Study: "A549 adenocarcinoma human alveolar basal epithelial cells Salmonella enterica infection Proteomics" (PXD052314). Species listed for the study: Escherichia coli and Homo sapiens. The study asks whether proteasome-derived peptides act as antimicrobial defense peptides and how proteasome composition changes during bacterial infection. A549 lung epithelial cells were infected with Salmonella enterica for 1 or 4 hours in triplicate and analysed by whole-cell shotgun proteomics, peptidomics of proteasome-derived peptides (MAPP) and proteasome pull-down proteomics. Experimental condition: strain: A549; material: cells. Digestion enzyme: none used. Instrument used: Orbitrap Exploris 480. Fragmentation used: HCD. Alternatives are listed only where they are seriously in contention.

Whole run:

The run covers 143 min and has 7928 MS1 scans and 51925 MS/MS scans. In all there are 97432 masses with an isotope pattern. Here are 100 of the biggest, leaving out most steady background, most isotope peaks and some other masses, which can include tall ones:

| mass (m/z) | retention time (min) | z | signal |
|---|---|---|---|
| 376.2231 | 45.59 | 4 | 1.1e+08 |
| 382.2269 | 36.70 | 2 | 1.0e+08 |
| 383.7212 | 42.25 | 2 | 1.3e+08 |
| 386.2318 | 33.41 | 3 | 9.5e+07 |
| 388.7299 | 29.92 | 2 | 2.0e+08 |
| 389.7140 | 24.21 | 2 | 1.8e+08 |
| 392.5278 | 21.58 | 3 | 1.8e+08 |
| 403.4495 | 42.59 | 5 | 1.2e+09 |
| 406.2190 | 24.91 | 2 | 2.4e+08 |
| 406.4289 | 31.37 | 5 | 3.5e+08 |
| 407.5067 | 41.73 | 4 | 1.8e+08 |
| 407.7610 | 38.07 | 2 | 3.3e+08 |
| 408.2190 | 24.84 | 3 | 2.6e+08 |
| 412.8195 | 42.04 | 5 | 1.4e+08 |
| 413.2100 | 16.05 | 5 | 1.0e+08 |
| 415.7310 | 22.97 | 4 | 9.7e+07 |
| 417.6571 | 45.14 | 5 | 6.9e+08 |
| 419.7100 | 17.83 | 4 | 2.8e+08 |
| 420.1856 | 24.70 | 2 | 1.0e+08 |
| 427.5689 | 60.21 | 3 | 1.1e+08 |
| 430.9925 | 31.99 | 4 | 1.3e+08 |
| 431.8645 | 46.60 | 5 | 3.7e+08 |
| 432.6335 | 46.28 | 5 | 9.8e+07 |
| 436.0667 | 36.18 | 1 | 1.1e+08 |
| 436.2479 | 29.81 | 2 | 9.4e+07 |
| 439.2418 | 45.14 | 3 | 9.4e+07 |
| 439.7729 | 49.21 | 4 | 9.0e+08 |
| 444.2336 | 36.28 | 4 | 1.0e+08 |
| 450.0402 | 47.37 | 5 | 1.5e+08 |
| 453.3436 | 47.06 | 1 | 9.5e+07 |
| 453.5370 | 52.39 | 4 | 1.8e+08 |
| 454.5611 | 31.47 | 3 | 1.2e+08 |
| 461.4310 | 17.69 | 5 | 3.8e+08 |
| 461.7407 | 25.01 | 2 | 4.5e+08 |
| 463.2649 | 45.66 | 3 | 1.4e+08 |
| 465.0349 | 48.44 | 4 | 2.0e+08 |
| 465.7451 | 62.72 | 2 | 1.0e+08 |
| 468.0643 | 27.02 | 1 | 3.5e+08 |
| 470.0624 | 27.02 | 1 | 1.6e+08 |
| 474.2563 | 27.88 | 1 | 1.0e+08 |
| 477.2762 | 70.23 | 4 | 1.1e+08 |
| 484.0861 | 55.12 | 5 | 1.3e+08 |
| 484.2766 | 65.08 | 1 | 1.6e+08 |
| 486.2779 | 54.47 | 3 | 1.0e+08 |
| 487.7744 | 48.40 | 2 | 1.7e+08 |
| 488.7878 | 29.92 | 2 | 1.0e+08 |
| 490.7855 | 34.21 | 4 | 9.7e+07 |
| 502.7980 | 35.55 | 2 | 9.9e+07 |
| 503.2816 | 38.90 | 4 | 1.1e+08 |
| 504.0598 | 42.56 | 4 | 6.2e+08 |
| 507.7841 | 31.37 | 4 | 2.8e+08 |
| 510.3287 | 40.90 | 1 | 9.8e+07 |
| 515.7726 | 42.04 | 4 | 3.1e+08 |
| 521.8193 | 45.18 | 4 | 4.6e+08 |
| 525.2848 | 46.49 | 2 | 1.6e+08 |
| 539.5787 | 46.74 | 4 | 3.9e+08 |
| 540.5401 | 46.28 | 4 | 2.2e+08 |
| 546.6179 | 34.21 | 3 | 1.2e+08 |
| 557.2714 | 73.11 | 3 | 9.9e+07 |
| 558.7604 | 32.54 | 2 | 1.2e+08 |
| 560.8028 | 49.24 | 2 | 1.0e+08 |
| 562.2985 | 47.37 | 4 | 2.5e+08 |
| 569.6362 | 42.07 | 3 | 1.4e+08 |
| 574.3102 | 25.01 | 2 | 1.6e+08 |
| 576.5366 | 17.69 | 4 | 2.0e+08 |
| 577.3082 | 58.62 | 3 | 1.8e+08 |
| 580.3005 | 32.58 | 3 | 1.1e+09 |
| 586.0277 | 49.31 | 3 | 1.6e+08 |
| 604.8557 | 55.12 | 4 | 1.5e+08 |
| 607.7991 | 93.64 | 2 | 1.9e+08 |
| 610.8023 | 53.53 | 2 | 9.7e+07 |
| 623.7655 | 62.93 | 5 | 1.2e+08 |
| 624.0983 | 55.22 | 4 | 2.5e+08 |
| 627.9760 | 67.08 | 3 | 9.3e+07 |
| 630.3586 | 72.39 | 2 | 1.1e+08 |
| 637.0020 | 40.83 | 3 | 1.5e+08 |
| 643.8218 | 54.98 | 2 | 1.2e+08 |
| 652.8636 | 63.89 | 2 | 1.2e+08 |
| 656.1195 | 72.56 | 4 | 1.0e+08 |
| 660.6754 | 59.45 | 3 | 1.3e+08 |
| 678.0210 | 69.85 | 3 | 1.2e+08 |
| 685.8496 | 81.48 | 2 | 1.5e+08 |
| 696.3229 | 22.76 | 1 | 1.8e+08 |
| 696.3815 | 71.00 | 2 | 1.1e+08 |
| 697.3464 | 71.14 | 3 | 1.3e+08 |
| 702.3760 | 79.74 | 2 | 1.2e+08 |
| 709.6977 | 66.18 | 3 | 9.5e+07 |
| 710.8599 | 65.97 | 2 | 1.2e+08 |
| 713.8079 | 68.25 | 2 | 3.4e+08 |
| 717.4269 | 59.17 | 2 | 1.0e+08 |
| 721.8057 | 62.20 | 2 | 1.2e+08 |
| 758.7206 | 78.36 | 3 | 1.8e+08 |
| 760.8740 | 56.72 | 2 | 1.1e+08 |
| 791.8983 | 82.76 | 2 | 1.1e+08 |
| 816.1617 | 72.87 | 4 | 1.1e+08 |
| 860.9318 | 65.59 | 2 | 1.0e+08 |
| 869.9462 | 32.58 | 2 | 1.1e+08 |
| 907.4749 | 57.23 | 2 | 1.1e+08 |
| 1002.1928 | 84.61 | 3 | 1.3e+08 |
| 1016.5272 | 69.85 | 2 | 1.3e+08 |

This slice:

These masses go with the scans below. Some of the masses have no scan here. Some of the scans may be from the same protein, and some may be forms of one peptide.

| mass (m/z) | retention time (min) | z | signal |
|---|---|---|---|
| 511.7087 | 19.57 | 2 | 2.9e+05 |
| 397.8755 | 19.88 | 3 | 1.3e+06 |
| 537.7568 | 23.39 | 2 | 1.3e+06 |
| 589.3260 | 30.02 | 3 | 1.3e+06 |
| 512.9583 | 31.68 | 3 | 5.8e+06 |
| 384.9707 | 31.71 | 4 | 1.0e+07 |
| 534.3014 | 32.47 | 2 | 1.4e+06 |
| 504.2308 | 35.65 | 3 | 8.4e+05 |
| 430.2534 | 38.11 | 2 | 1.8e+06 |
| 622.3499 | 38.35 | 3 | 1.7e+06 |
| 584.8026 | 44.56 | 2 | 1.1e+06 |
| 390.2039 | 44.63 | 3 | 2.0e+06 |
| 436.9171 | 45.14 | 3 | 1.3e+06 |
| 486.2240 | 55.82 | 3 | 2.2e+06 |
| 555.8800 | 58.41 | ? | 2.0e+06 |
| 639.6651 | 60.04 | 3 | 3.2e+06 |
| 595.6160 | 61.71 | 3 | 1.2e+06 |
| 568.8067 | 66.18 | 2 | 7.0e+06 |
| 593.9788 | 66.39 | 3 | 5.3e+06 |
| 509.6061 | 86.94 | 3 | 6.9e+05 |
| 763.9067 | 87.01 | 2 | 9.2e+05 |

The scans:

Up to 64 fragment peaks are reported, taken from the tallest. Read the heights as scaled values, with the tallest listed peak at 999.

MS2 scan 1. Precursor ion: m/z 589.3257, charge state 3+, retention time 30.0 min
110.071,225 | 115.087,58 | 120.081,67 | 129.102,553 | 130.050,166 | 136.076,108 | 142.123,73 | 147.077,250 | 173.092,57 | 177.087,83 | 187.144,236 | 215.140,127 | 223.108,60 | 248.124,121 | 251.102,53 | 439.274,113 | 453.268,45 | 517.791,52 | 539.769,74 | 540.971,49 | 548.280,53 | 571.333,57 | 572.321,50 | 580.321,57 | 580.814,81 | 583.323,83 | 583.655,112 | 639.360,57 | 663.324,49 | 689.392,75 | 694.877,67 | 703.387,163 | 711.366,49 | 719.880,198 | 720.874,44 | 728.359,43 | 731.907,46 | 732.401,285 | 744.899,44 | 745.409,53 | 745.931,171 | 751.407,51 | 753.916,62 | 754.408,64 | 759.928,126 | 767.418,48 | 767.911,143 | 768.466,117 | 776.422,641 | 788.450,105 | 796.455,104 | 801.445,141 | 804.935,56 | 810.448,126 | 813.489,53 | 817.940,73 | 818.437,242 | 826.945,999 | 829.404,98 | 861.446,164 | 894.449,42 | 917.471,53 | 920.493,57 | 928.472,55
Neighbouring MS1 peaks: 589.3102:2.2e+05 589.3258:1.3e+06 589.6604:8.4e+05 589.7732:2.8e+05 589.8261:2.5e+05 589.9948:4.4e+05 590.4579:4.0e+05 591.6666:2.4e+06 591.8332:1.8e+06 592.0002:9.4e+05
Peaks accounted for: 147.077 [y1] | 248.124 [y2] | 732.401 [y6] | 861.446 [y7] | 719.880 [y12++] | 776.422 [y13++] | 826.945 [y14++] | 215.140 [b2] | 768.466 [b7] | 453.268 [b8++] | 517.791 [b9++] | 639.360 [b11++] | 703.387 [b12++] | 759.928 [b13++] | 810.448 [b14++] | 130.050 [y1-NH3] | 711.366 [y12-NH3++] | 767.418 [y13-H2O++] | 767.911 [y13-NH3++] | 817.940 [y14-H2O++] | 818.437 [y14-NH3++] | 694.877 [b12-NH3++] | 801.445 [b14-H2O++] | 187.144 [a2] | 583.323 [precursor-H2O+++] | 583.655 [precursor-NH3+++] | 110.071 [immonium H]
Top hit: ITILRGNHESRQITQ
P(correct): 80%
Not ruled out: ITLIRGNHESRQITQ, 10%
Leucine and isoleucine cannot be told apart here.
Source protein: Serine/threonine-protein phosphatase 2A catalytic subunit alpha isoform (PPP2CA, P67775) (or a close relative)

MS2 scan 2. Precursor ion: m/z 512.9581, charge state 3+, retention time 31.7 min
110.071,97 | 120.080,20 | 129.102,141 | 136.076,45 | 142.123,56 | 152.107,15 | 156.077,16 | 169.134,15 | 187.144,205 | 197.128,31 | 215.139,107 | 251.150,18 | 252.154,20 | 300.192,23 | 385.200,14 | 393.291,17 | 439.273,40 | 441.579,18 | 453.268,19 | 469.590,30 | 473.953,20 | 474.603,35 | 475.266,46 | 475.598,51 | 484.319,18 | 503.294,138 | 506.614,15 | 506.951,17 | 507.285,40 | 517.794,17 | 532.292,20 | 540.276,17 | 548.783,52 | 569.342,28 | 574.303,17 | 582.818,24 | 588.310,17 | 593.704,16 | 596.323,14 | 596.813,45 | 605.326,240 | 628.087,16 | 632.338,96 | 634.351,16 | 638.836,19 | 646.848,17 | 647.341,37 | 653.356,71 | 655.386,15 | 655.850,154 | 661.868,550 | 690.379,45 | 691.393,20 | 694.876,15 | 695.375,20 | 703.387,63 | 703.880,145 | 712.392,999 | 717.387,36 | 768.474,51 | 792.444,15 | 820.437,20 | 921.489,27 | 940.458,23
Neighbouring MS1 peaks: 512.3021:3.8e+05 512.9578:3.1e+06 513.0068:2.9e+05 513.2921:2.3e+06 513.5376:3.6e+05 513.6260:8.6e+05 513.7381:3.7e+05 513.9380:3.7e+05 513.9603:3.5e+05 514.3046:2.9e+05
Peaks accounted for: 503.294 [y4] | 252.154 [y4++] | 632.338 [y5] | 385.200 [y6++] | 940.458 [y8] | 548.783 [y9++] | 605.326 [y10++] | 661.868 [y11++] | 441.579 [y11+++] | 712.392 [y12++] | 475.266 [y12+++] | 215.139 [b2] | 768.474 [b7] | 453.268 [b8++] | 517.794 [b9++] | 703.387 [b12++] | 540.276 [y9-NH3++] | 596.323 [y10-H2O++] | 596.813 [y10-NH3++] | 653.356 [y11-NH3++] | 703.880 [y12-NH3++] | 197.128 [b2-H2O] | 694.876 [b12-NH3++] | 187.144 [a2] | 506.951 [precursor-H2O+++] | 507.285 [precursor-NH3+++] | 110.071 [immonium H] | 475.598 [y12+++ 13C] | 695.375 [b12-NH3++ 13C]
Top hit: ITILRGNHESRQI
P(correct): 80%
Not ruled out: ITLIRGNHESRQI, 10%
Leucine and isoleucine cannot be told apart here.
Source protein: Serine/threonine-protein phosphatase 2A catalytic subunit alpha isoform (PPP2CA, P67775) (or a close relative)

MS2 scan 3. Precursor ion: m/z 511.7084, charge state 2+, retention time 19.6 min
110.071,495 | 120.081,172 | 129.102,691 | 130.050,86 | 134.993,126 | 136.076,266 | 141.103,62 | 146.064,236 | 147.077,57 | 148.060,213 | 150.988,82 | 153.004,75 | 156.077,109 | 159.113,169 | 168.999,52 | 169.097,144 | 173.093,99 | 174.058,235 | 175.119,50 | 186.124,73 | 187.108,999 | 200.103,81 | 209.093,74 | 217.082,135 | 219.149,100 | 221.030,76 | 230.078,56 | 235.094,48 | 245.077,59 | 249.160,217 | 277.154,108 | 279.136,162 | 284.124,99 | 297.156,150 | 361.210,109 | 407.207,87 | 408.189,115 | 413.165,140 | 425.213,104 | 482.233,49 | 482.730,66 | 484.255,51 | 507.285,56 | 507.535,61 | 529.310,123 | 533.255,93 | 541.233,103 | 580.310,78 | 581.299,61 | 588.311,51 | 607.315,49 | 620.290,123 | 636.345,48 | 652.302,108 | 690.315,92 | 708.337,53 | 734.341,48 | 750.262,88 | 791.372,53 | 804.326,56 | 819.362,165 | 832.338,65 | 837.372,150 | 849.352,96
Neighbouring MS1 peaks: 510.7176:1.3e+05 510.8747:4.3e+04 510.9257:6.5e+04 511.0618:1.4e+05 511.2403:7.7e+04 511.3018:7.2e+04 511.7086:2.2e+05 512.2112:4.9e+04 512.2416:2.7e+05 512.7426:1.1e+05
Peaks accounted for: 148.060 [y1] | 533.255 [y5] | 620.290 [y6] | 734.341 [y7] | 849.352 [y8] | 174.058 [b1] | 804.326 [b7] | 130.050 [y1-H2O] | 832.338 [y8-NH3] | 146.064 [a1]
Top hit: [Acetyl]-MDNSGKEAE
P(correct): 90%
Source protein: Alpha-soluble NSF attachment protein (NAPA, P54920)

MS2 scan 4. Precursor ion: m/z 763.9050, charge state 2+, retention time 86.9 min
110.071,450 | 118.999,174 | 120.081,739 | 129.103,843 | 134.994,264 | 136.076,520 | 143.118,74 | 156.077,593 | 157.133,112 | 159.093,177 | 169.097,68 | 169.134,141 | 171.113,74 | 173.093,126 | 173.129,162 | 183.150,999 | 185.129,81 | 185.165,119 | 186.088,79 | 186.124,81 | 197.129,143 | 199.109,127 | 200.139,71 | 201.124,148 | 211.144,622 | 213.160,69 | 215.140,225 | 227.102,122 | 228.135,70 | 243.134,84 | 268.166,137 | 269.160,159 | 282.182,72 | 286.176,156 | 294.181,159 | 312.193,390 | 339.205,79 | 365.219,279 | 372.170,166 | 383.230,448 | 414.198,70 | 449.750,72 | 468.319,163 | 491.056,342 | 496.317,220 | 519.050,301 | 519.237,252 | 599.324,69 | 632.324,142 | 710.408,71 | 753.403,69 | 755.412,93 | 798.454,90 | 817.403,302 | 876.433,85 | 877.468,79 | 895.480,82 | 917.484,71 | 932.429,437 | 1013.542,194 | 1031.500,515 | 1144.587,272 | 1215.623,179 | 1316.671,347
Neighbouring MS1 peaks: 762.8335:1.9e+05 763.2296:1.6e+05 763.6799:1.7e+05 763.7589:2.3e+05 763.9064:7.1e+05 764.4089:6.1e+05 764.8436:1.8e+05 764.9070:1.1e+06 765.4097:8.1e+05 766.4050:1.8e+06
Peaks accounted for: 156.077 [y1] | 269.160 [y2] | 372.170 [y3] | 519.237 [y4] | 632.324 [y5] | 817.403 [y7] | 932.429 [y8] | 1031.500 [y9] | 1144.587 [y10] | 1215.623 [y11] | 1316.671 [y12] | 211.144 [b2] | 312.193 [b3] | 383.230 [b4] | 496.317 [b5] | 710.408 [b7] | 294.181 [b3-H2O] | 365.219 [b4-H2O] | 183.150 [a2] | 468.319 [a5] | 157.133 [int AL-CO] | 173.093 [int TA] | 185.129 [int AL] | 185.165 [int LV-CO] | 186.088 [int GQ] | 197.129 [int LT-H2O] | 213.160 [int LV] | 215.140 [int LT] | 268.166 [int LTA-H2O] | 286.176 [int LTA] | 414.198 [int DGQI] | 110.071 [immonium H] | 120.081 [immonium F]
Top hit: PLTALVDGQIFCLH
P(correct): 99%
Source protein: Serine/threonine-protein phosphatase 2A catalytic subunit alpha isoform (PPP2CA, P67775) (or a close relative)

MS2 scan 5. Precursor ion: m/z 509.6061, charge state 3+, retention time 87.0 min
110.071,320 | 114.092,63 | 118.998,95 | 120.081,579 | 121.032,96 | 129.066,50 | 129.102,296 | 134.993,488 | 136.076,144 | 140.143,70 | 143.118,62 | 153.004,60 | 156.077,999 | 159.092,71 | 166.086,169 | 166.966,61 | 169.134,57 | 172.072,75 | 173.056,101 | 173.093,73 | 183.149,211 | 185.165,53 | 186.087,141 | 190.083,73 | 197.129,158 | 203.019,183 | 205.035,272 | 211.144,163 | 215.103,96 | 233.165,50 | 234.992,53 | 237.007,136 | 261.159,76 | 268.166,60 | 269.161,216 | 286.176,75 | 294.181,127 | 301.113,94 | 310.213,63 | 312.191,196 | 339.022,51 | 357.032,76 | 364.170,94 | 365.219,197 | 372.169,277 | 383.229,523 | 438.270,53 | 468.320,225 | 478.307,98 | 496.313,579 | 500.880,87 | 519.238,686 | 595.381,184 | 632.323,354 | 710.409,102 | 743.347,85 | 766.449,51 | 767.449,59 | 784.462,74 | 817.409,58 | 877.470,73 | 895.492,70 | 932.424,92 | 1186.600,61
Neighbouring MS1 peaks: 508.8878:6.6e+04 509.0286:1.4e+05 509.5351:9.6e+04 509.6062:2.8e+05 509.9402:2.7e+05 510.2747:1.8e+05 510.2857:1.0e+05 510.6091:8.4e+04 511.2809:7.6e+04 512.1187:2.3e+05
The same neutral mass as scan 4, at another charge and at about the same time. Shared peaks include that scan's b7, y1, y2, y3, y4, y5, y7 and y8.
Peaks accounted for: 156.077 [y1] | 269.161 [y2] | 372.169 [y3] | 519.238 [y4] | 632.323 [y5] | 817.409 [y7] | 932.424 [y8] | 211.144 [b2] | 312.191 [b3] | 383.229 [b4] | 496.313 [b5] | 595.381 [b6] | 710.409 [b7] | 895.492 [b9] | 294.181 [b3-H2O] | 365.219 [b4-H2O] | 478.307 [b5-H2O] | 877.470 [b9-H2O] | 183.149 [a2] | 468.320 [a5] | 173.056 [int DG] | 173.093 [int TA] | 186.087 [int GQ] | 215.103 [int VD] | 233.165 [int IF-CO] | 261.159 [int IF] | 268.166 [int LTA-H2O] | 286.176 [int LTA] | 301.113 [int DGQ] | 364.170 [int IFC] | 110.071 [immonium H] | 120.081 [immonium F]
Top hit: PLTALVDGQIFCLH
P(correct): 99%
Source protein: Serine/threonine-protein phosphatase 2A catalytic subunit alpha isoform (PPP2CA, P67775) (or a close relative)

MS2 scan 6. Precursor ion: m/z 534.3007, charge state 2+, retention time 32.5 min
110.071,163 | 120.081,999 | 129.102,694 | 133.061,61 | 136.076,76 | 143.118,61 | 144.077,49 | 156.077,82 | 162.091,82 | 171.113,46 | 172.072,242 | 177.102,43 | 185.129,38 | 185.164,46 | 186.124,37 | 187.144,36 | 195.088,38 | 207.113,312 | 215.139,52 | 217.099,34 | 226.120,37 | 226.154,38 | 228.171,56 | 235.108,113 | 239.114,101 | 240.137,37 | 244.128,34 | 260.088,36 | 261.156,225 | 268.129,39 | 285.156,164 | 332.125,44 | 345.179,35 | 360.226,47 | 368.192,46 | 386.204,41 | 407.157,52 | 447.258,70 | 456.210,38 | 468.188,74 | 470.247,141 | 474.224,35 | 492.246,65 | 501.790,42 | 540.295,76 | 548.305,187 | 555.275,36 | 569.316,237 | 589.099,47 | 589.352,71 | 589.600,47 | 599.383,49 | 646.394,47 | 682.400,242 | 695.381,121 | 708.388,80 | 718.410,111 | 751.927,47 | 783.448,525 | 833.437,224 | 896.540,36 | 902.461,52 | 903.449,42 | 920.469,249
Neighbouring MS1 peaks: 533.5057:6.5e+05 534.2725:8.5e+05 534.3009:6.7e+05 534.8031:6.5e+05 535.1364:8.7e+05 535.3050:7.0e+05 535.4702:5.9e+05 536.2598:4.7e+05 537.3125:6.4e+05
Peaks accounted for: 156.077 [y1] | 470.247 [y4] | 569.316 [y5] | 682.400 [y6] | 783.448 [y7] | 896.540 [y8] | 172.072 [b2] | 285.156 [b3] | 386.204 [b4] | 268.129 [b3-NH3] | 368.192 [b4-H2O] | 144.077 [a2] | 110.071 [immonium H]
Top hit: NGLTLVSRAH
P(correct): 99%
Source protein: Serine/threonine-protein phosphatase 2A catalytic subunit alpha isoform (PPP2CA, P67775) (or a close relative)
Further peaks fit a co-eluting peptide: FSDGITSVKN [z=2] - 133.061 [y1] | 235.108 [b2] | 261.156 [y2] | 360.226 [y3] | 407.157 [b4] | 447.258 [y4] | 548.305 [y5] | 718.410 [y7] | 833.437 [y8] | 920.469 [y9]

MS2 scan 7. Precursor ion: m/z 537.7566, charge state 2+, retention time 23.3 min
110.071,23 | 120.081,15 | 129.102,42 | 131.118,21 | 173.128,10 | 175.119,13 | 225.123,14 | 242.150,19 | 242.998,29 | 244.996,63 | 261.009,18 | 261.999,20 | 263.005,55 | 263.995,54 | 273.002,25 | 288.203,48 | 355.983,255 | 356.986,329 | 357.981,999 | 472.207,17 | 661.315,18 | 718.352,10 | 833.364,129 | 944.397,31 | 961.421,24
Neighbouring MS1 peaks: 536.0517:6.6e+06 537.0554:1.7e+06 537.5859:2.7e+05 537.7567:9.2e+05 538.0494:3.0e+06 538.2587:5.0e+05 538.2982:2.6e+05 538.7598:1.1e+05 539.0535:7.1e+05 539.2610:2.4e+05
Peaks accounted for: 175.119 [y1] | 288.203 [y2] | 661.315 [y5] | 833.364 [y7] | 961.421 [y8] | 242.150 [b2] | 944.397 [y8-NH3] | 472.207 [y8-H2O++] | 225.123 [b2-NH3]
Top hit: IQGDEEDLR
P(correct): 90%
Source protein: Alpha-soluble NSF attachment protein (NAPA, P54920)

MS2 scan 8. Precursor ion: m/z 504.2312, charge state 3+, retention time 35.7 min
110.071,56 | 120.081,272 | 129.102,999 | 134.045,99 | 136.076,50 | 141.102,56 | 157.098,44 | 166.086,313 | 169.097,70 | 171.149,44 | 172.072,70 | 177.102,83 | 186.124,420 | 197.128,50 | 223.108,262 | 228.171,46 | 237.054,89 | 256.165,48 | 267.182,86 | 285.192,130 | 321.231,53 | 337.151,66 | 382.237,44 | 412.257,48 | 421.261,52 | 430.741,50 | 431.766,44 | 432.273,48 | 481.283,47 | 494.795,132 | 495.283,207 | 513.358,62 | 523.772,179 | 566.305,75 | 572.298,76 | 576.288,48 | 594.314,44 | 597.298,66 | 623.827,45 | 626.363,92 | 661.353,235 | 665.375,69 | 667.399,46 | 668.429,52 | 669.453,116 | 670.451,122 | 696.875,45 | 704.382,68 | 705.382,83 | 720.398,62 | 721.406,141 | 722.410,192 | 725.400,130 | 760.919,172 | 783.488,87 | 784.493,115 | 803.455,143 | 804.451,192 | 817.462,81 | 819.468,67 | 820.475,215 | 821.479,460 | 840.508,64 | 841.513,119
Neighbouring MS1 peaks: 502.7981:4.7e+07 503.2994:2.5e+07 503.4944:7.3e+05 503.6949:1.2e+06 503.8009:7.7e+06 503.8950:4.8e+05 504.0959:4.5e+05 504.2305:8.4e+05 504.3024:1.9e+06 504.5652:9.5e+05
Peaks accounted for: 134.045 [y1] | 237.054 [y2] | 626.363 [b5] | 430.741 [b7++] | 523.772 [b9++] | 572.298 [b10++] | 110.071 [immonium H]
Top hit: RLQEVPHEGPMCD
P(correct): 90%
Source protein: Serine/threonine-protein phosphatase 2A catalytic subunit alpha isoform (PPP2CA, P67775) (or a close relative)

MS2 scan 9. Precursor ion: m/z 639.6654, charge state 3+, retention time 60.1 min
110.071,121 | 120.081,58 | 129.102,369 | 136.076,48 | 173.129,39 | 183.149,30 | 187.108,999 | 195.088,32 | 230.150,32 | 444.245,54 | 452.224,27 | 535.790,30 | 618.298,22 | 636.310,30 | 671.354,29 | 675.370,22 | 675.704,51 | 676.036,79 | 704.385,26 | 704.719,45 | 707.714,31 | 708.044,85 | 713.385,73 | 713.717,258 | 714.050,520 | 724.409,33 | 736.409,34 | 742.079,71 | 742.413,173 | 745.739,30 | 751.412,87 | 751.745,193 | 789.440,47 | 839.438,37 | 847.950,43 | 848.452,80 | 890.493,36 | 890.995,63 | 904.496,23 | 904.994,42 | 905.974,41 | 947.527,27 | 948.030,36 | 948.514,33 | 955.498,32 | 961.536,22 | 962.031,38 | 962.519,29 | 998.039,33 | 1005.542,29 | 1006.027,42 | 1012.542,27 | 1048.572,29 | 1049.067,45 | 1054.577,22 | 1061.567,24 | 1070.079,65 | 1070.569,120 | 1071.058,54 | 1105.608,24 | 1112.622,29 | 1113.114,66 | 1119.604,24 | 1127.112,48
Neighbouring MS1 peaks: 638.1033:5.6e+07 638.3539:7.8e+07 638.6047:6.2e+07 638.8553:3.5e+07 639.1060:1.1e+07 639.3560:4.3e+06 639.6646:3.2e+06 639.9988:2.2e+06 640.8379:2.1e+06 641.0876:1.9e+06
Peaks accounted for: 724.409 [y6] | 839.438 [y7] | 195.088 [b2] | 452.224 [b5] | 636.310 [b7] | 618.298 [b7-H2O] | 110.071 [immonium H]
Top hit: HGGLSPSIDTLDHIRALD
P(correct): 90%
Source protein: Serine/threonine-protein phosphatase 2A catalytic subunit alpha isoform (PPP2CA, P67775) (or a close relative)

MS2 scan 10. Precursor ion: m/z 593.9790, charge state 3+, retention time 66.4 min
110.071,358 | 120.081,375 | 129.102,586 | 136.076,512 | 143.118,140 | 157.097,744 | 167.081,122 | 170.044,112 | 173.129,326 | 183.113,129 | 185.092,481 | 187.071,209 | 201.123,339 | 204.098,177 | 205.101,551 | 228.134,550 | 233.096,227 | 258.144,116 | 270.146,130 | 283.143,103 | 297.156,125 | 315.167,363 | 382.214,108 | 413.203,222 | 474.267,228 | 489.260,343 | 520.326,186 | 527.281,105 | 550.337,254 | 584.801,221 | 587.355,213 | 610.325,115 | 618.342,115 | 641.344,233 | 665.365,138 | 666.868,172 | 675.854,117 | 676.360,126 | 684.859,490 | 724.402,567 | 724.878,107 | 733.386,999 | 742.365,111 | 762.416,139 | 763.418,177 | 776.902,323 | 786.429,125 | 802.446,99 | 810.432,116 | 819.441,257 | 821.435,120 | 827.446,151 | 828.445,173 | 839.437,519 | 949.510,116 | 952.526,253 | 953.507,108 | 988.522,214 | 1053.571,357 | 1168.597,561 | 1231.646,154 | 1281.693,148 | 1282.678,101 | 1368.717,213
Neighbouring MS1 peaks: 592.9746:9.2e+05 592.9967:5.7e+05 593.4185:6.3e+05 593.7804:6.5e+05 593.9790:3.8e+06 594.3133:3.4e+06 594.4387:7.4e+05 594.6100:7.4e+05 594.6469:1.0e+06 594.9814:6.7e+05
Relative to scan 9, the neutral mass is about 137.06 Da lighter. Shared peaks include scan 9's y7. Moved by the same mass: scan 9's b5 to 315.167 (b4 here), y6 to 587.355 (y5 here).
Peaks accounted for: 474.267 [y4] | 587.355 [y5] | 839.437 [y7] | 952.526 [y8] | 1053.571 [y9] | 1168.597 [y10] | 584.801 [y10++] | 641.344 [y11++] | 1368.717 [y12] | 684.859 [y12++] | 733.386 [y13++] | 776.902 [y14++] | 228.134 [b3] | 315.167 [b4] | 821.435 [y7-H2O] | 675.854 [y12-H2O++] | 724.878 [y13-NH3++] | 297.156 [b4-H2O] | 157.097 [int SP-CO] | 167.081 [int SP-H2O] | 173.129 [int LS-CO] | 183.113 [int LS-H2O] | 185.092 [int SP] | 201.123 [int LS] | 258.144 [int GLS] | 413.203 [int PSID] | 110.071 [immonium H] | 676.360 [y12-H2O++ 13C]
Top hit: GGLSPSIDTLDHIRALD
P(correct): 99%
Source protein: Serine/threonine-protein phosphatase 2A catalytic subunit alpha isoform (PPP2CA, P67775) (or a close relative)
Further peaks fit a co-eluting peptide: HIGLVYSGMGPDYRVL [z=3] - 520.326 [b5] | 550.337 [y4] | 665.365 [y5] | 762.416 [y6] | 819.441 [y7] | 827.446 [b8]

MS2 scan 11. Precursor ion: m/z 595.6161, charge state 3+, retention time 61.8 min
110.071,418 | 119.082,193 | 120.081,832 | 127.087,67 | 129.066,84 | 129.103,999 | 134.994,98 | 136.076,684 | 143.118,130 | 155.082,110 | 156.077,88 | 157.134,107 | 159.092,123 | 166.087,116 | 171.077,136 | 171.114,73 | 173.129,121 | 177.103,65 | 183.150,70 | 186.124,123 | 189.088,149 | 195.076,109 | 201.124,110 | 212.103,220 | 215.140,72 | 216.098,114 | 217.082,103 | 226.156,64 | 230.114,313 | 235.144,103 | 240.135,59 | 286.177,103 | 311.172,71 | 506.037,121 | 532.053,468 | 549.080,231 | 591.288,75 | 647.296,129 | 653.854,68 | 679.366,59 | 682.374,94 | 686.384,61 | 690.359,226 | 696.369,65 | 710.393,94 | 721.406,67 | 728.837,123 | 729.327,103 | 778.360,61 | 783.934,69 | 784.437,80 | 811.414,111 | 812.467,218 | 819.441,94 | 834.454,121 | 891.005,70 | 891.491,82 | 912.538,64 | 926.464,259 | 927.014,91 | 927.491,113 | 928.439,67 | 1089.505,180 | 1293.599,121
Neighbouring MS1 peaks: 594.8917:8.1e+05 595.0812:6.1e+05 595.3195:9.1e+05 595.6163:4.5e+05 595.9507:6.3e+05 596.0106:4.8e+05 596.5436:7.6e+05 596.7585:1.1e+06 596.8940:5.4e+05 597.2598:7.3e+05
Peaks accounted for: 682.374 [y5] | 811.414 [y6] | 1089.505 [y8] | 1293.599 [y10] | 647.296 [y10++] | 728.837 [y11++] | 778.360 [y12++] | 230.114 [b2] | 212.103 [b2-H2O] | 311.172 [b3-H2O] | 729.327 [b12-H2O++] | 120.081 [immonium F] | 136.076 [immonium Y]
Top hit: TQVYGFYDECLRKY
P(correct): 90%
Source protein: Serine/threonine-protein phosphatase 2A catalytic subunit alpha isoform (PPP2CA, P67775) (or a close relative)

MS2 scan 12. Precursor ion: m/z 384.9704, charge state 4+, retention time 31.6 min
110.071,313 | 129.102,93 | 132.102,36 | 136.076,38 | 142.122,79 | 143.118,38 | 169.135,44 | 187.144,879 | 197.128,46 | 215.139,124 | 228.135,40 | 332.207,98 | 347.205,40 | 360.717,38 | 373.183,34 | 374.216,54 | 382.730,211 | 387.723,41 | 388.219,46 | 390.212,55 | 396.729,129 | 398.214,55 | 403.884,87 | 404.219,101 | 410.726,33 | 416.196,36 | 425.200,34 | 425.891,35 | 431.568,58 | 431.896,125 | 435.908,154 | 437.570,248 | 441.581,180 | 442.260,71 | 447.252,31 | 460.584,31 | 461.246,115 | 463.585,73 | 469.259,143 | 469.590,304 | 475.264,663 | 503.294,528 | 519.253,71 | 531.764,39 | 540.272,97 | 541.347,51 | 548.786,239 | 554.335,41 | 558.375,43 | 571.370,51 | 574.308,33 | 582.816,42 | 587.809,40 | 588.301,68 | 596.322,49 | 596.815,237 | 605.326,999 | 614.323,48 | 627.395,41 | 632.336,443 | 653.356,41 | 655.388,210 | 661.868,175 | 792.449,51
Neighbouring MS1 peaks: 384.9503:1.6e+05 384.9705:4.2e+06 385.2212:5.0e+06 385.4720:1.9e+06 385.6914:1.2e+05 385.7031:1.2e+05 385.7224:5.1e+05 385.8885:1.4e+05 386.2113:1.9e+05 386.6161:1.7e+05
Peaks accounted for: 132.102 [y1] | 503.294 [y4] | 632.336 [y5] | 548.786 [y9++] | 605.326 [y10++] | 403.884 [y10+++] | 661.868 [y11++] | 441.581 [y11+++] | 475.264 [y12+++] | 215.139 [b2] | 469.259 [b12+++] | 614.323 [y5-H2O] | 540.272 [y9-NH3++] | 596.322 [y10-H2O++] | 596.815 [y10-NH3++] | 653.356 [y11-NH3++] | 197.128 [b2-H2O] | 187.144 [a2] | 373.183 [int ESR] | 110.071 [immonium H] | 404.219 [y10+++ 13C]
Top hit: ITILRGNHESRQI
P(correct): 80%
Not ruled out: ITLIRGNHESRQI, 10%
Leucine and isoleucine cannot be told apart here.
Source protein: Serine/threonine-protein phosphatase 2A catalytic subunit alpha isoform (PPP2CA, P67775) (or a close relative)

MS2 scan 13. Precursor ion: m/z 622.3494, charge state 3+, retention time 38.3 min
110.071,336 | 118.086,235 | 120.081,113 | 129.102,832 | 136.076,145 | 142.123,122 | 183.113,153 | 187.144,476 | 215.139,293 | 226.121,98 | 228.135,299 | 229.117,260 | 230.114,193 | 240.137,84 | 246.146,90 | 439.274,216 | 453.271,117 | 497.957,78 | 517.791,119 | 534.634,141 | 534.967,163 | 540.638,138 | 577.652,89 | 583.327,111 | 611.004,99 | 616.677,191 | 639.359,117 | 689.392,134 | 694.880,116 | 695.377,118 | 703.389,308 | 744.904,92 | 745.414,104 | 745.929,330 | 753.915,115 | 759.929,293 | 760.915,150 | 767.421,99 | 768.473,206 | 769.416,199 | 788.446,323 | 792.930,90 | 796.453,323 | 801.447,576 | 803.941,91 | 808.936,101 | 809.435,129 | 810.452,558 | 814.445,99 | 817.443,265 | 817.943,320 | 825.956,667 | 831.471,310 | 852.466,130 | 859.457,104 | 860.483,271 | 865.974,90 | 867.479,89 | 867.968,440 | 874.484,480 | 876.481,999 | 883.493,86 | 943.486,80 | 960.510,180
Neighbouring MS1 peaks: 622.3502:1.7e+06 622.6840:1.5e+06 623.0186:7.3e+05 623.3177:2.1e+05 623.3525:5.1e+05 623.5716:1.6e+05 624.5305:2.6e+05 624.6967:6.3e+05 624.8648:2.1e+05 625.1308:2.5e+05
Peaks accounted for: 118.086 [y1] | 246.146 [y2] | 831.471 [y7] | 960.510 [y8] | 769.416 [y13++] | 825.956 [y14++] | 876.481 [y15++] | 215.139 [b2] | 768.473 [b7] | 453.271 [b8++] | 517.791 [b9++] | 639.359 [b11++] | 703.389 [b12++] | 759.929 [b13++] | 810.452 [b14++] | 874.484 [b15++] | 228.135 [y2-H2O] | 229.117 [y2-NH3] | 814.445 [y7-NH3] | 943.486 [y8-NH3] | 817.443 [y14-NH3++] | 867.479 [y15-H2O++] | 867.968 [y15-NH3++] | 694.880 [b12-NH3++] | 801.447 [b14-H2O++] | 865.974 [b15-NH3++] | 187.144 [a2] | 616.677 [precursor-NH3+++] | 230.114 [int TQ] | 110.071 [immonium H] | 695.377 [b12-NH3++ 13C] | 817.943 [y14-NH3++ 13C]
Top hit: ITILRGNHESRQITQV
P(correct): 80%
Not ruled out: ITLIRGNHESRQITQV, 10%
Leucine and isoleucine cannot be told apart here.
Source protein: Serine/threonine-protein phosphatase 2A catalytic subunit alpha isoform (PPP2CA, P67775) (or a close relative)

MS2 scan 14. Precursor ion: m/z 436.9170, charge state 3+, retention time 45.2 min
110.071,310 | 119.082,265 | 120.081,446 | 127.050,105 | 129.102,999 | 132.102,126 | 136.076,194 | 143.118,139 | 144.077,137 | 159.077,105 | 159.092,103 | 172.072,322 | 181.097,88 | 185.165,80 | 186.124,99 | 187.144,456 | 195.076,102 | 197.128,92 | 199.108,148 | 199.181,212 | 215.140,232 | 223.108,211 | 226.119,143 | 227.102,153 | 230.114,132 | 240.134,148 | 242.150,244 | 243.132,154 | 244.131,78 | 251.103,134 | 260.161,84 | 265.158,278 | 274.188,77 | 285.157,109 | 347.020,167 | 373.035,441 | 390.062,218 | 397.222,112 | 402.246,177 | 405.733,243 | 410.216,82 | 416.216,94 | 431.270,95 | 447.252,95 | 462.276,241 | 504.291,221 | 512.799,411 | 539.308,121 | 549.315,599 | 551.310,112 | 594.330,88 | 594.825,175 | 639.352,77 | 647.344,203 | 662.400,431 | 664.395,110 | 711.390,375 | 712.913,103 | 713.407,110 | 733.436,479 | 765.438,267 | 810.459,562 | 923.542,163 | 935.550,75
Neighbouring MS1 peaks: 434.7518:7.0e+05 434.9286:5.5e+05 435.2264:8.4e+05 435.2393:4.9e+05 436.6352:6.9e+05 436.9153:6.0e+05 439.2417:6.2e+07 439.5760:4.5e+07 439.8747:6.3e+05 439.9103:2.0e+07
Against scan 6, this peptide measures about 241.14 Da heavier. Recurring here: scan 6's b2 and b3. Shifted by that mass: scan 6's y1 to 397.222 (y3 here), y4 to 711.390 (y6 here), y5 to 810.459 (y7 here), y6 to 923.542 (y8 here).
Peaks accounted for: 132.102 [y1] | 260.161 [y2] | 397.222 [y3] | 711.390 [y6] | 810.459 [y7] | 405.733 [y7++] | 923.542 [y8] | 462.276 [y8++] | 512.799 [y9++] | 172.072 [b2] | 285.157 [b3] | 242.150 [y2-H2O] | 243.132 [y2-NH3] | 226.119 [y4-NH3++] | 144.077 [a2] | 110.071 [immonium H]
Top hit: NGLTLVSRAHQL
P(correct): 99%
Source protein: Serine/threonine-protein phosphatase 2A catalytic subunit alpha isoform (PPP2CA, P67775) (or a close relative)
Further peaks fit a co-eluting peptide: TQTDKALFNRL [z=3] - 230.114 [b2] | 402.246 [y3] | 549.315 [y4] | 662.400 [y5] | 733.436 [y6]

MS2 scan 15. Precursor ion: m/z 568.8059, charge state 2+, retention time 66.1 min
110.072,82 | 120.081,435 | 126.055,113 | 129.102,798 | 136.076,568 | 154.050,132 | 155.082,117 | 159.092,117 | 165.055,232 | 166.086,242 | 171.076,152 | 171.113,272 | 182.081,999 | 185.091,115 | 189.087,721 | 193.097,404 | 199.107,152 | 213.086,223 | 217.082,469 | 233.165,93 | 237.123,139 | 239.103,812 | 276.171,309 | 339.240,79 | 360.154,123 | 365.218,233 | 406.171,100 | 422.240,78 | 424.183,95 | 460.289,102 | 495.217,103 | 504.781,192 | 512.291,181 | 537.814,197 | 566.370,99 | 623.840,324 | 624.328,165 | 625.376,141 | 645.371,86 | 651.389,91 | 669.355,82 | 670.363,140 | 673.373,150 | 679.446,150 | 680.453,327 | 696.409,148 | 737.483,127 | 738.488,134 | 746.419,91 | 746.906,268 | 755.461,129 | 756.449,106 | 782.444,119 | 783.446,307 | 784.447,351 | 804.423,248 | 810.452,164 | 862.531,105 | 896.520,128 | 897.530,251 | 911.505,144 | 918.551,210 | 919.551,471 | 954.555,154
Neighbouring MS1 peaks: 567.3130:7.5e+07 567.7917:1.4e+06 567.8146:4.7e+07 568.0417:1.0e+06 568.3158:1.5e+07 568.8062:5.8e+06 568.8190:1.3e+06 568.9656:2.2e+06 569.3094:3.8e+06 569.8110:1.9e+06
Peaks accounted for: 166.086 [y1] | 237.123 [y2] | 365.218 [y3] | 512.291 [y4] | 625.376 [y5] | 696.409 [y6] | 810.452 [y7] | 911.505 [y8] | 504.781 [y9++] | 424.183 [b5-NH3] | 495.217 [b6-NH3] | 120.081 [immonium F]
Top hit: AGPTNAIFKAF
P(correct): 99%
Source protein: Poly(rC)-binding protein 2 (PCBP2, Q15366)

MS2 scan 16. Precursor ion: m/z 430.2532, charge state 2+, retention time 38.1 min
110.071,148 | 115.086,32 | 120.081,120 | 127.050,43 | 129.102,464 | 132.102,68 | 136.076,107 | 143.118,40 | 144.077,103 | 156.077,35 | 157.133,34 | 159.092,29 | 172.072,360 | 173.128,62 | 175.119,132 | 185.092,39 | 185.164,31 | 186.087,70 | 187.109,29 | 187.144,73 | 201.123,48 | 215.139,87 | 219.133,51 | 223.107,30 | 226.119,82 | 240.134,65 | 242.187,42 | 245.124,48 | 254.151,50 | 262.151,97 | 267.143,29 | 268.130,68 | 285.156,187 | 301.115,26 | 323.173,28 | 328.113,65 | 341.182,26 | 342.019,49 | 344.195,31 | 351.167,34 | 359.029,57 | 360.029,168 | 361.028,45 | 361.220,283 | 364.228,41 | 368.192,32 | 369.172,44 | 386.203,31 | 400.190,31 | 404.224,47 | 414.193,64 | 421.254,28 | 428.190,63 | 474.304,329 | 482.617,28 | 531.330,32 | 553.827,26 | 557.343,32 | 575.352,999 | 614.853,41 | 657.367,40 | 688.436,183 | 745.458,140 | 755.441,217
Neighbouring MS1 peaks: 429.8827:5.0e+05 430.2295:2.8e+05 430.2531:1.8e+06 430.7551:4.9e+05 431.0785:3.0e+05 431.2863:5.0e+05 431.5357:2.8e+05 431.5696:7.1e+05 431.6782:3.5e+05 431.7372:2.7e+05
Relative to scan 6, the neutral mass is about 208.10 Da lighter. Recurring here: scan 6's b2, b3 and b4. Moved by the same mass: scan 6's y4 to 262.151 (y2 here), y5 to 361.220 (y3 here), y6 to 474.304 (y4 here), y7 to 575.352 (y5 here), y8 to 688.436 (y6 here).
Peaks accounted for: 175.119 [y1] | 262.151 [y2] | 361.220 [y3] | 474.304 [y4] | 575.352 [y5] | 688.436 [y6] | 745.458 [y7] | 172.072 [b2] | 285.156 [b3] | 386.203 [b4] | 245.124 [y2-NH3] | 344.195 [y3-NH3] | 557.343 [y5-H2O] | 364.228 [y7-H2O++] | 267.143 [b3-H2O] | 268.130 [b3-NH3] | 368.192 [b4-H2O] | 144.077 [a2] | 187.109 [int VS] | 187.144 [int LT-CO] | 215.139 [int LT]
Top hit: NGLTLVSR
P(correct): 99%
Source protein: Serine/threonine-protein phosphatase 2A catalytic subunit alpha isoform (PPP2CA, P67775) (or a close relative)

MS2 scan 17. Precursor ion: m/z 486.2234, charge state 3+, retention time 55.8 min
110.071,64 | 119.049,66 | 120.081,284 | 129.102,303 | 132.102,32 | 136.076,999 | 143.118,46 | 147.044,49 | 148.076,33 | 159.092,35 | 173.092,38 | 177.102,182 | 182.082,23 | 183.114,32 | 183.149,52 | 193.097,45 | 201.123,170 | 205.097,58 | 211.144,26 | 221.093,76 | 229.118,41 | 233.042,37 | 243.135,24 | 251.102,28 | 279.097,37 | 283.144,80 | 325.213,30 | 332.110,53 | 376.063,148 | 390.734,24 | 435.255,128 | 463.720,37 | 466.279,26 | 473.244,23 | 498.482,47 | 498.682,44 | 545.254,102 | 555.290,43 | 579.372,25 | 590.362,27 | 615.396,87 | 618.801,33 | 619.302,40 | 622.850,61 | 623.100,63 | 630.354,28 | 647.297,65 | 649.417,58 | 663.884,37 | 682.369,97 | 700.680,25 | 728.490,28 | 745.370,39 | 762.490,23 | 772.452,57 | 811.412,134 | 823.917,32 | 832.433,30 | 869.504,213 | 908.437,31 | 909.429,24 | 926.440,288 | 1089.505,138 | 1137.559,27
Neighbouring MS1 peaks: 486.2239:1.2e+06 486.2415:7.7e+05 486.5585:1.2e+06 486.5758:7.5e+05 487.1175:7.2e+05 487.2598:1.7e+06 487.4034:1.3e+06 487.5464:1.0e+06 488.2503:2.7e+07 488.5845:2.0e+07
Relative to scan 11, this peptide measures about 328.18 Da lighter. Recurring here: scan 11's y5, y6, y8 and y10++.
Peaks accounted for: 182.082 [y1] | 466.279 [y3] | 579.372 [y4] | 682.369 [y5] | 811.412 [y6] | 926.440 [y7] | 463.720 [y7++] | 1089.505 [y8] | 545.254 [y8++] | 618.801 [y9++] | 647.297 [y10++] | 221.093 [b2] | 908.437 [y7-H2O] | 909.429 [y7-NH3] | 193.097 [a2] | 177.102 [int GF-CO] | 205.097 [int GF] | 251.102 [int YD-CO] | 279.097 [int YD] | 120.081 [immonium F] | 136.076 [immonium Y] | 619.302 [y9++ 13C]
Top hit: YGFYDECLRKY
P(correct): 99%
Source protein: Serine/threonine-protein phosphatase 2A catalytic subunit alpha isoform (PPP2CA, P67775) (or a close relative)

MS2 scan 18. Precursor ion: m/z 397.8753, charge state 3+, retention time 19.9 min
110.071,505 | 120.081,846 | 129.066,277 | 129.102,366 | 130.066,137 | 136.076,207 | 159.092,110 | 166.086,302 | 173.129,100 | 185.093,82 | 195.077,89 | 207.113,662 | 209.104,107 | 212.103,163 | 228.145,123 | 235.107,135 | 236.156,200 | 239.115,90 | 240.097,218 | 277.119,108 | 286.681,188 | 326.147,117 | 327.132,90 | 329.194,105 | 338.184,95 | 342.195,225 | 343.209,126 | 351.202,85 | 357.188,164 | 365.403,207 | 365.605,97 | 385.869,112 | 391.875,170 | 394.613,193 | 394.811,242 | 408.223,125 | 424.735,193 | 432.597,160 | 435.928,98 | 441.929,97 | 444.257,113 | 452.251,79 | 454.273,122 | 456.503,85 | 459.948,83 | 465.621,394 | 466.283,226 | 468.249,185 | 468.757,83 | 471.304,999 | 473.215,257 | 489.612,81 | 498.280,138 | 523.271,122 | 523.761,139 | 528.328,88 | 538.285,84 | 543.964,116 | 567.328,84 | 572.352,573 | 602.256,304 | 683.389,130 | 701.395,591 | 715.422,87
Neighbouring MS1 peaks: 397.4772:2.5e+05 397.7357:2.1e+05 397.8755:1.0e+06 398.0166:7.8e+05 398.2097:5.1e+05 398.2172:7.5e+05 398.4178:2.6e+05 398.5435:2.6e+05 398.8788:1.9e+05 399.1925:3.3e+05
Peaks accounted for: 471.304 [y4] | 236.156 [y4++] | 572.352 [y5] | 286.681 [y5++] | 701.395 [y6] | 351.202 [y6++] | 424.735 [y7++] | 468.249 [y8++] | 129.102 [y1-H2O] | 454.273 [y4-NH3] | 683.389 [y6-H2O] | 342.195 [y6-H2O++] | 523.271 [y9-H2O++] | 239.115 [b2-H2O] | 240.097 [b2-NH3] | 326.147 [b3-H2O] | 327.132 [b3-NH3] | 473.215 [b4-H2O] | 602.256 [b5-H2O] | 391.875 [precursor-H2O+++] | 207.113 [int SF-CO] | 228.145 [int RA] | 235.107 [int SF] | 277.119 [int FE] | 120.081 [immonium F]
Top hit: QQSFETPRAK
P(correct): 99%
Source protein: Caspase-4 (CASP4, P49662)

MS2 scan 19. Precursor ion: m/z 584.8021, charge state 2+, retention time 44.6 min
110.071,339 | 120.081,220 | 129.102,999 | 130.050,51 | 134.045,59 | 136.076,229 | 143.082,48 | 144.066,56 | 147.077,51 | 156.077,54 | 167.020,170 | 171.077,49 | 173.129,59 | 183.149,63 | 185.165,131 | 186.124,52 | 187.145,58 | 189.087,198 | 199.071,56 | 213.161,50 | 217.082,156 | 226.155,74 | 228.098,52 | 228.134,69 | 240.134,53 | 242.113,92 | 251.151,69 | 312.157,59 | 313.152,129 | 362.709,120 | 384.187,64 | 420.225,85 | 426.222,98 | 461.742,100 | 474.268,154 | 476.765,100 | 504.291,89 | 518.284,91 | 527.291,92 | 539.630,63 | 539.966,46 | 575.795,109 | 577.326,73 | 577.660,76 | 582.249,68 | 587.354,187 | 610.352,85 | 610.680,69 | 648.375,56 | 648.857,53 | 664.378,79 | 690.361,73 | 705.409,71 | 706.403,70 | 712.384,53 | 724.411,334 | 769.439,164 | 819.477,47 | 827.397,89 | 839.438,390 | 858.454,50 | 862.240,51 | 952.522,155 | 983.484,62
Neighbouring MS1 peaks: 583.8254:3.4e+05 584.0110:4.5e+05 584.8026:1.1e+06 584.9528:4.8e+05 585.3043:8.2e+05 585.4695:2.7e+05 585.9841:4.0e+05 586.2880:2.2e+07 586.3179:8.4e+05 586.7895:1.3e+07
Relative to scan 10, this peptide measures about 611.33 Da lighter. Shared peaks include scan 10's y4, y5, y7 and y8.
Peaks accounted for: 134.045 [y1] | 474.268 [y4] | 587.354 [y5] | 724.411 [y6] | 362.709 [y6++] | 839.438 [y7] | 420.225 [y7++] | 952.522 [y8] | 476.765 [y8++] | 527.291 [y9++] | 217.082 [b2] | 582.249 [b5] | 426.222 [b7++] | 461.742 [b8++] | 518.284 [b9++] | 706.403 [y6-H2O] | 199.071 [b2-H2O] | 312.157 [b3-H2O] | 189.087 [a2] | 575.795 [precursor-H2O++] | 251.151 [int HI] | 110.071 [immonium H]
Top hit: DTLDHIRALD
P(correct): 99%
Source protein: Serine/threonine-protein phosphatase 2A catalytic subunit alpha isoform (PPP2CA, P67775) (or a close relative)

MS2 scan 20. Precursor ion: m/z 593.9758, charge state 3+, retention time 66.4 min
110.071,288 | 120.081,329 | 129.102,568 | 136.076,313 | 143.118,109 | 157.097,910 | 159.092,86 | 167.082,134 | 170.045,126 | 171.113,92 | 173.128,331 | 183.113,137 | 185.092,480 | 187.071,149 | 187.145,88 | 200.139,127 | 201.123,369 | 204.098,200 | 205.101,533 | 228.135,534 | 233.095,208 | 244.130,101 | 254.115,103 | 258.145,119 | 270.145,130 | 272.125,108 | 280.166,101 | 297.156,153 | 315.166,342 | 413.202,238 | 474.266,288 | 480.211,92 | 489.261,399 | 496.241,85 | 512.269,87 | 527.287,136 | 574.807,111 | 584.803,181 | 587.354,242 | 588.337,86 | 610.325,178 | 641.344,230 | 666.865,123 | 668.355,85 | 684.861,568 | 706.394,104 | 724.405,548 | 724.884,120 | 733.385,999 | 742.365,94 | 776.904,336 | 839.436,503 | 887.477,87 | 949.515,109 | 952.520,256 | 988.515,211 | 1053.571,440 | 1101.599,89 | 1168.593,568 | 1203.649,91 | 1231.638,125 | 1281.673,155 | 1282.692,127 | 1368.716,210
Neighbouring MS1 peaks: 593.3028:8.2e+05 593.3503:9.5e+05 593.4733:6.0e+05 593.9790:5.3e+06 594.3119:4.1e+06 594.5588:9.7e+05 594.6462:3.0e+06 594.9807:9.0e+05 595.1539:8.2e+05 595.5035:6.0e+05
Same precursor as scan 10 and at about the same time. Recurring here: scan 10's y9, y10, y10++, y11++, y12, y12++, y13++ and y14++.
Peaks accounted for: 474.266 [y4] | 587.354 [y5] | 724.405 [y6] | 839.436 [y7] | 952.520 [y8] | 1053.571 [y9] | 527.287 [y9++] | 1168.593 [y10] | 584.803 [y10++] | 1281.673 [y11] | 641.344 [y11++] | 1368.716 [y12] | 684.861 [y12++] | 733.385 [y13++] | 776.904 [y14++] | 228.135 [b3] | 315.166 [b4] | 706.394 [y6-H2O] | 297.156 [b4-H2O] | 200.139 [a3] | 143.118 [int GL-CO] | 157.097 [int SP-CO] | 167.082 [int SP-H2O] | 171.113 [int GL] | 173.128 [int LS-CO] | 183.113 [int LS-H2O] | 185.092 [int SP] | 201.123 [int LS] | 254.115 [int SPS-H2O] | 258.145 [int GLS] | 272.125 [int SPS] | 413.202 [int PSID] | 110.071 [immonium H]
Top hit: GGLSPSIDTLDHIRALD
P(correct): 90%
Source protein: Serine/threonine-protein phosphatase 2A catalytic subunit alpha isoform (PPP2CA, P67775) (or a close relative)

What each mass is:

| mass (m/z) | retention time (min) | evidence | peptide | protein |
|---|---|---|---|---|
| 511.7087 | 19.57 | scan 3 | [Acetyl]-MDNSGKEAE | NAPA |
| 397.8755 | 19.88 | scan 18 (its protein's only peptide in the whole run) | QQSFETPRAK | CASP4 (rests on one peptide) |
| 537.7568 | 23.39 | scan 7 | IQGDEEDLR | NAPA |
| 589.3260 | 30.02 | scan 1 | ITILRGNHESRQITQ (I or L uncertain) | PPP2CA (or a close relative) |
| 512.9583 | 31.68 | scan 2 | ITILRGNHESRQI (I or L uncertain) | PPP2CA (or a close relative) |
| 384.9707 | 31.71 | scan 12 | ITILRGNHESRQI (I or L uncertain) | PPP2CA (or a close relative) |
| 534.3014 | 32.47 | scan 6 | NGLTLVSRAH | PPP2CA (or a close relative) |
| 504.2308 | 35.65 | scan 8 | RLQEVPHEGPMCD | PPP2CA (or a close relative) |
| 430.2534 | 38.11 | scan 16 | NGLTLVSR | PPP2CA (or a close relative) |
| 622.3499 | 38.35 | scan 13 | ITILRGNHESRQITQV (I or L uncertain) | PPP2CA (or a close relative) |
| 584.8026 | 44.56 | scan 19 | DTLDHIRALD | PPP2CA (or a close relative) |
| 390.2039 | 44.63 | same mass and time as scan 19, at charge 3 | DTLDHIRALD | PPP2CA (or a close relative) |
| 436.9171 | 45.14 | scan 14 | NGLTLVSRAHQL | PPP2CA (or a close relative) |
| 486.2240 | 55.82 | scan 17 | YGFYDECLRKY | PPP2CA (or a close relative) |
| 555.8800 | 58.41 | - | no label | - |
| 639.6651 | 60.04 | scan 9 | HGGLSPSIDTLDHIRALD | PPP2CA (or a close relative) |
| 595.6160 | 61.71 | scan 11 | TQVYGFYDECLRKY | PPP2CA (or a close relative) |
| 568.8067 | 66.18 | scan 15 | AGPTNAIFKAF | PCBP2 |
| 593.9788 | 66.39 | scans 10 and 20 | GGLSPSIDTLDHIRALD | PPP2CA (or a close relative) |
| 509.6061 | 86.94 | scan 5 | PLTALVDGQIFCLH | PPP2CA (or a close relative) |
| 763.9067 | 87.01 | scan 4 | PLTALVDGQIFCLH | PPP2CA (or a close relative) |

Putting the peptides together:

- Scans 1, 2, 4, 5, 6, 8, 9, 10, 11, 12, 13, 14, 16, 17, 19 and 20: 13 peptides of Serine/threonine-protein phosphatase 2A catalytic subunit alpha isoform (PPP2CA, P67775). These scans cover residues 111-137, 154-197 and 232-243 of its 309 residues. Each could also come from a close relative.
- Scans 3 and 7: 2 peptides of Alpha-soluble NSF attachment protein (NAPA, P54920). These scans cover residues 1-9 and 287-295 of its 295 residues.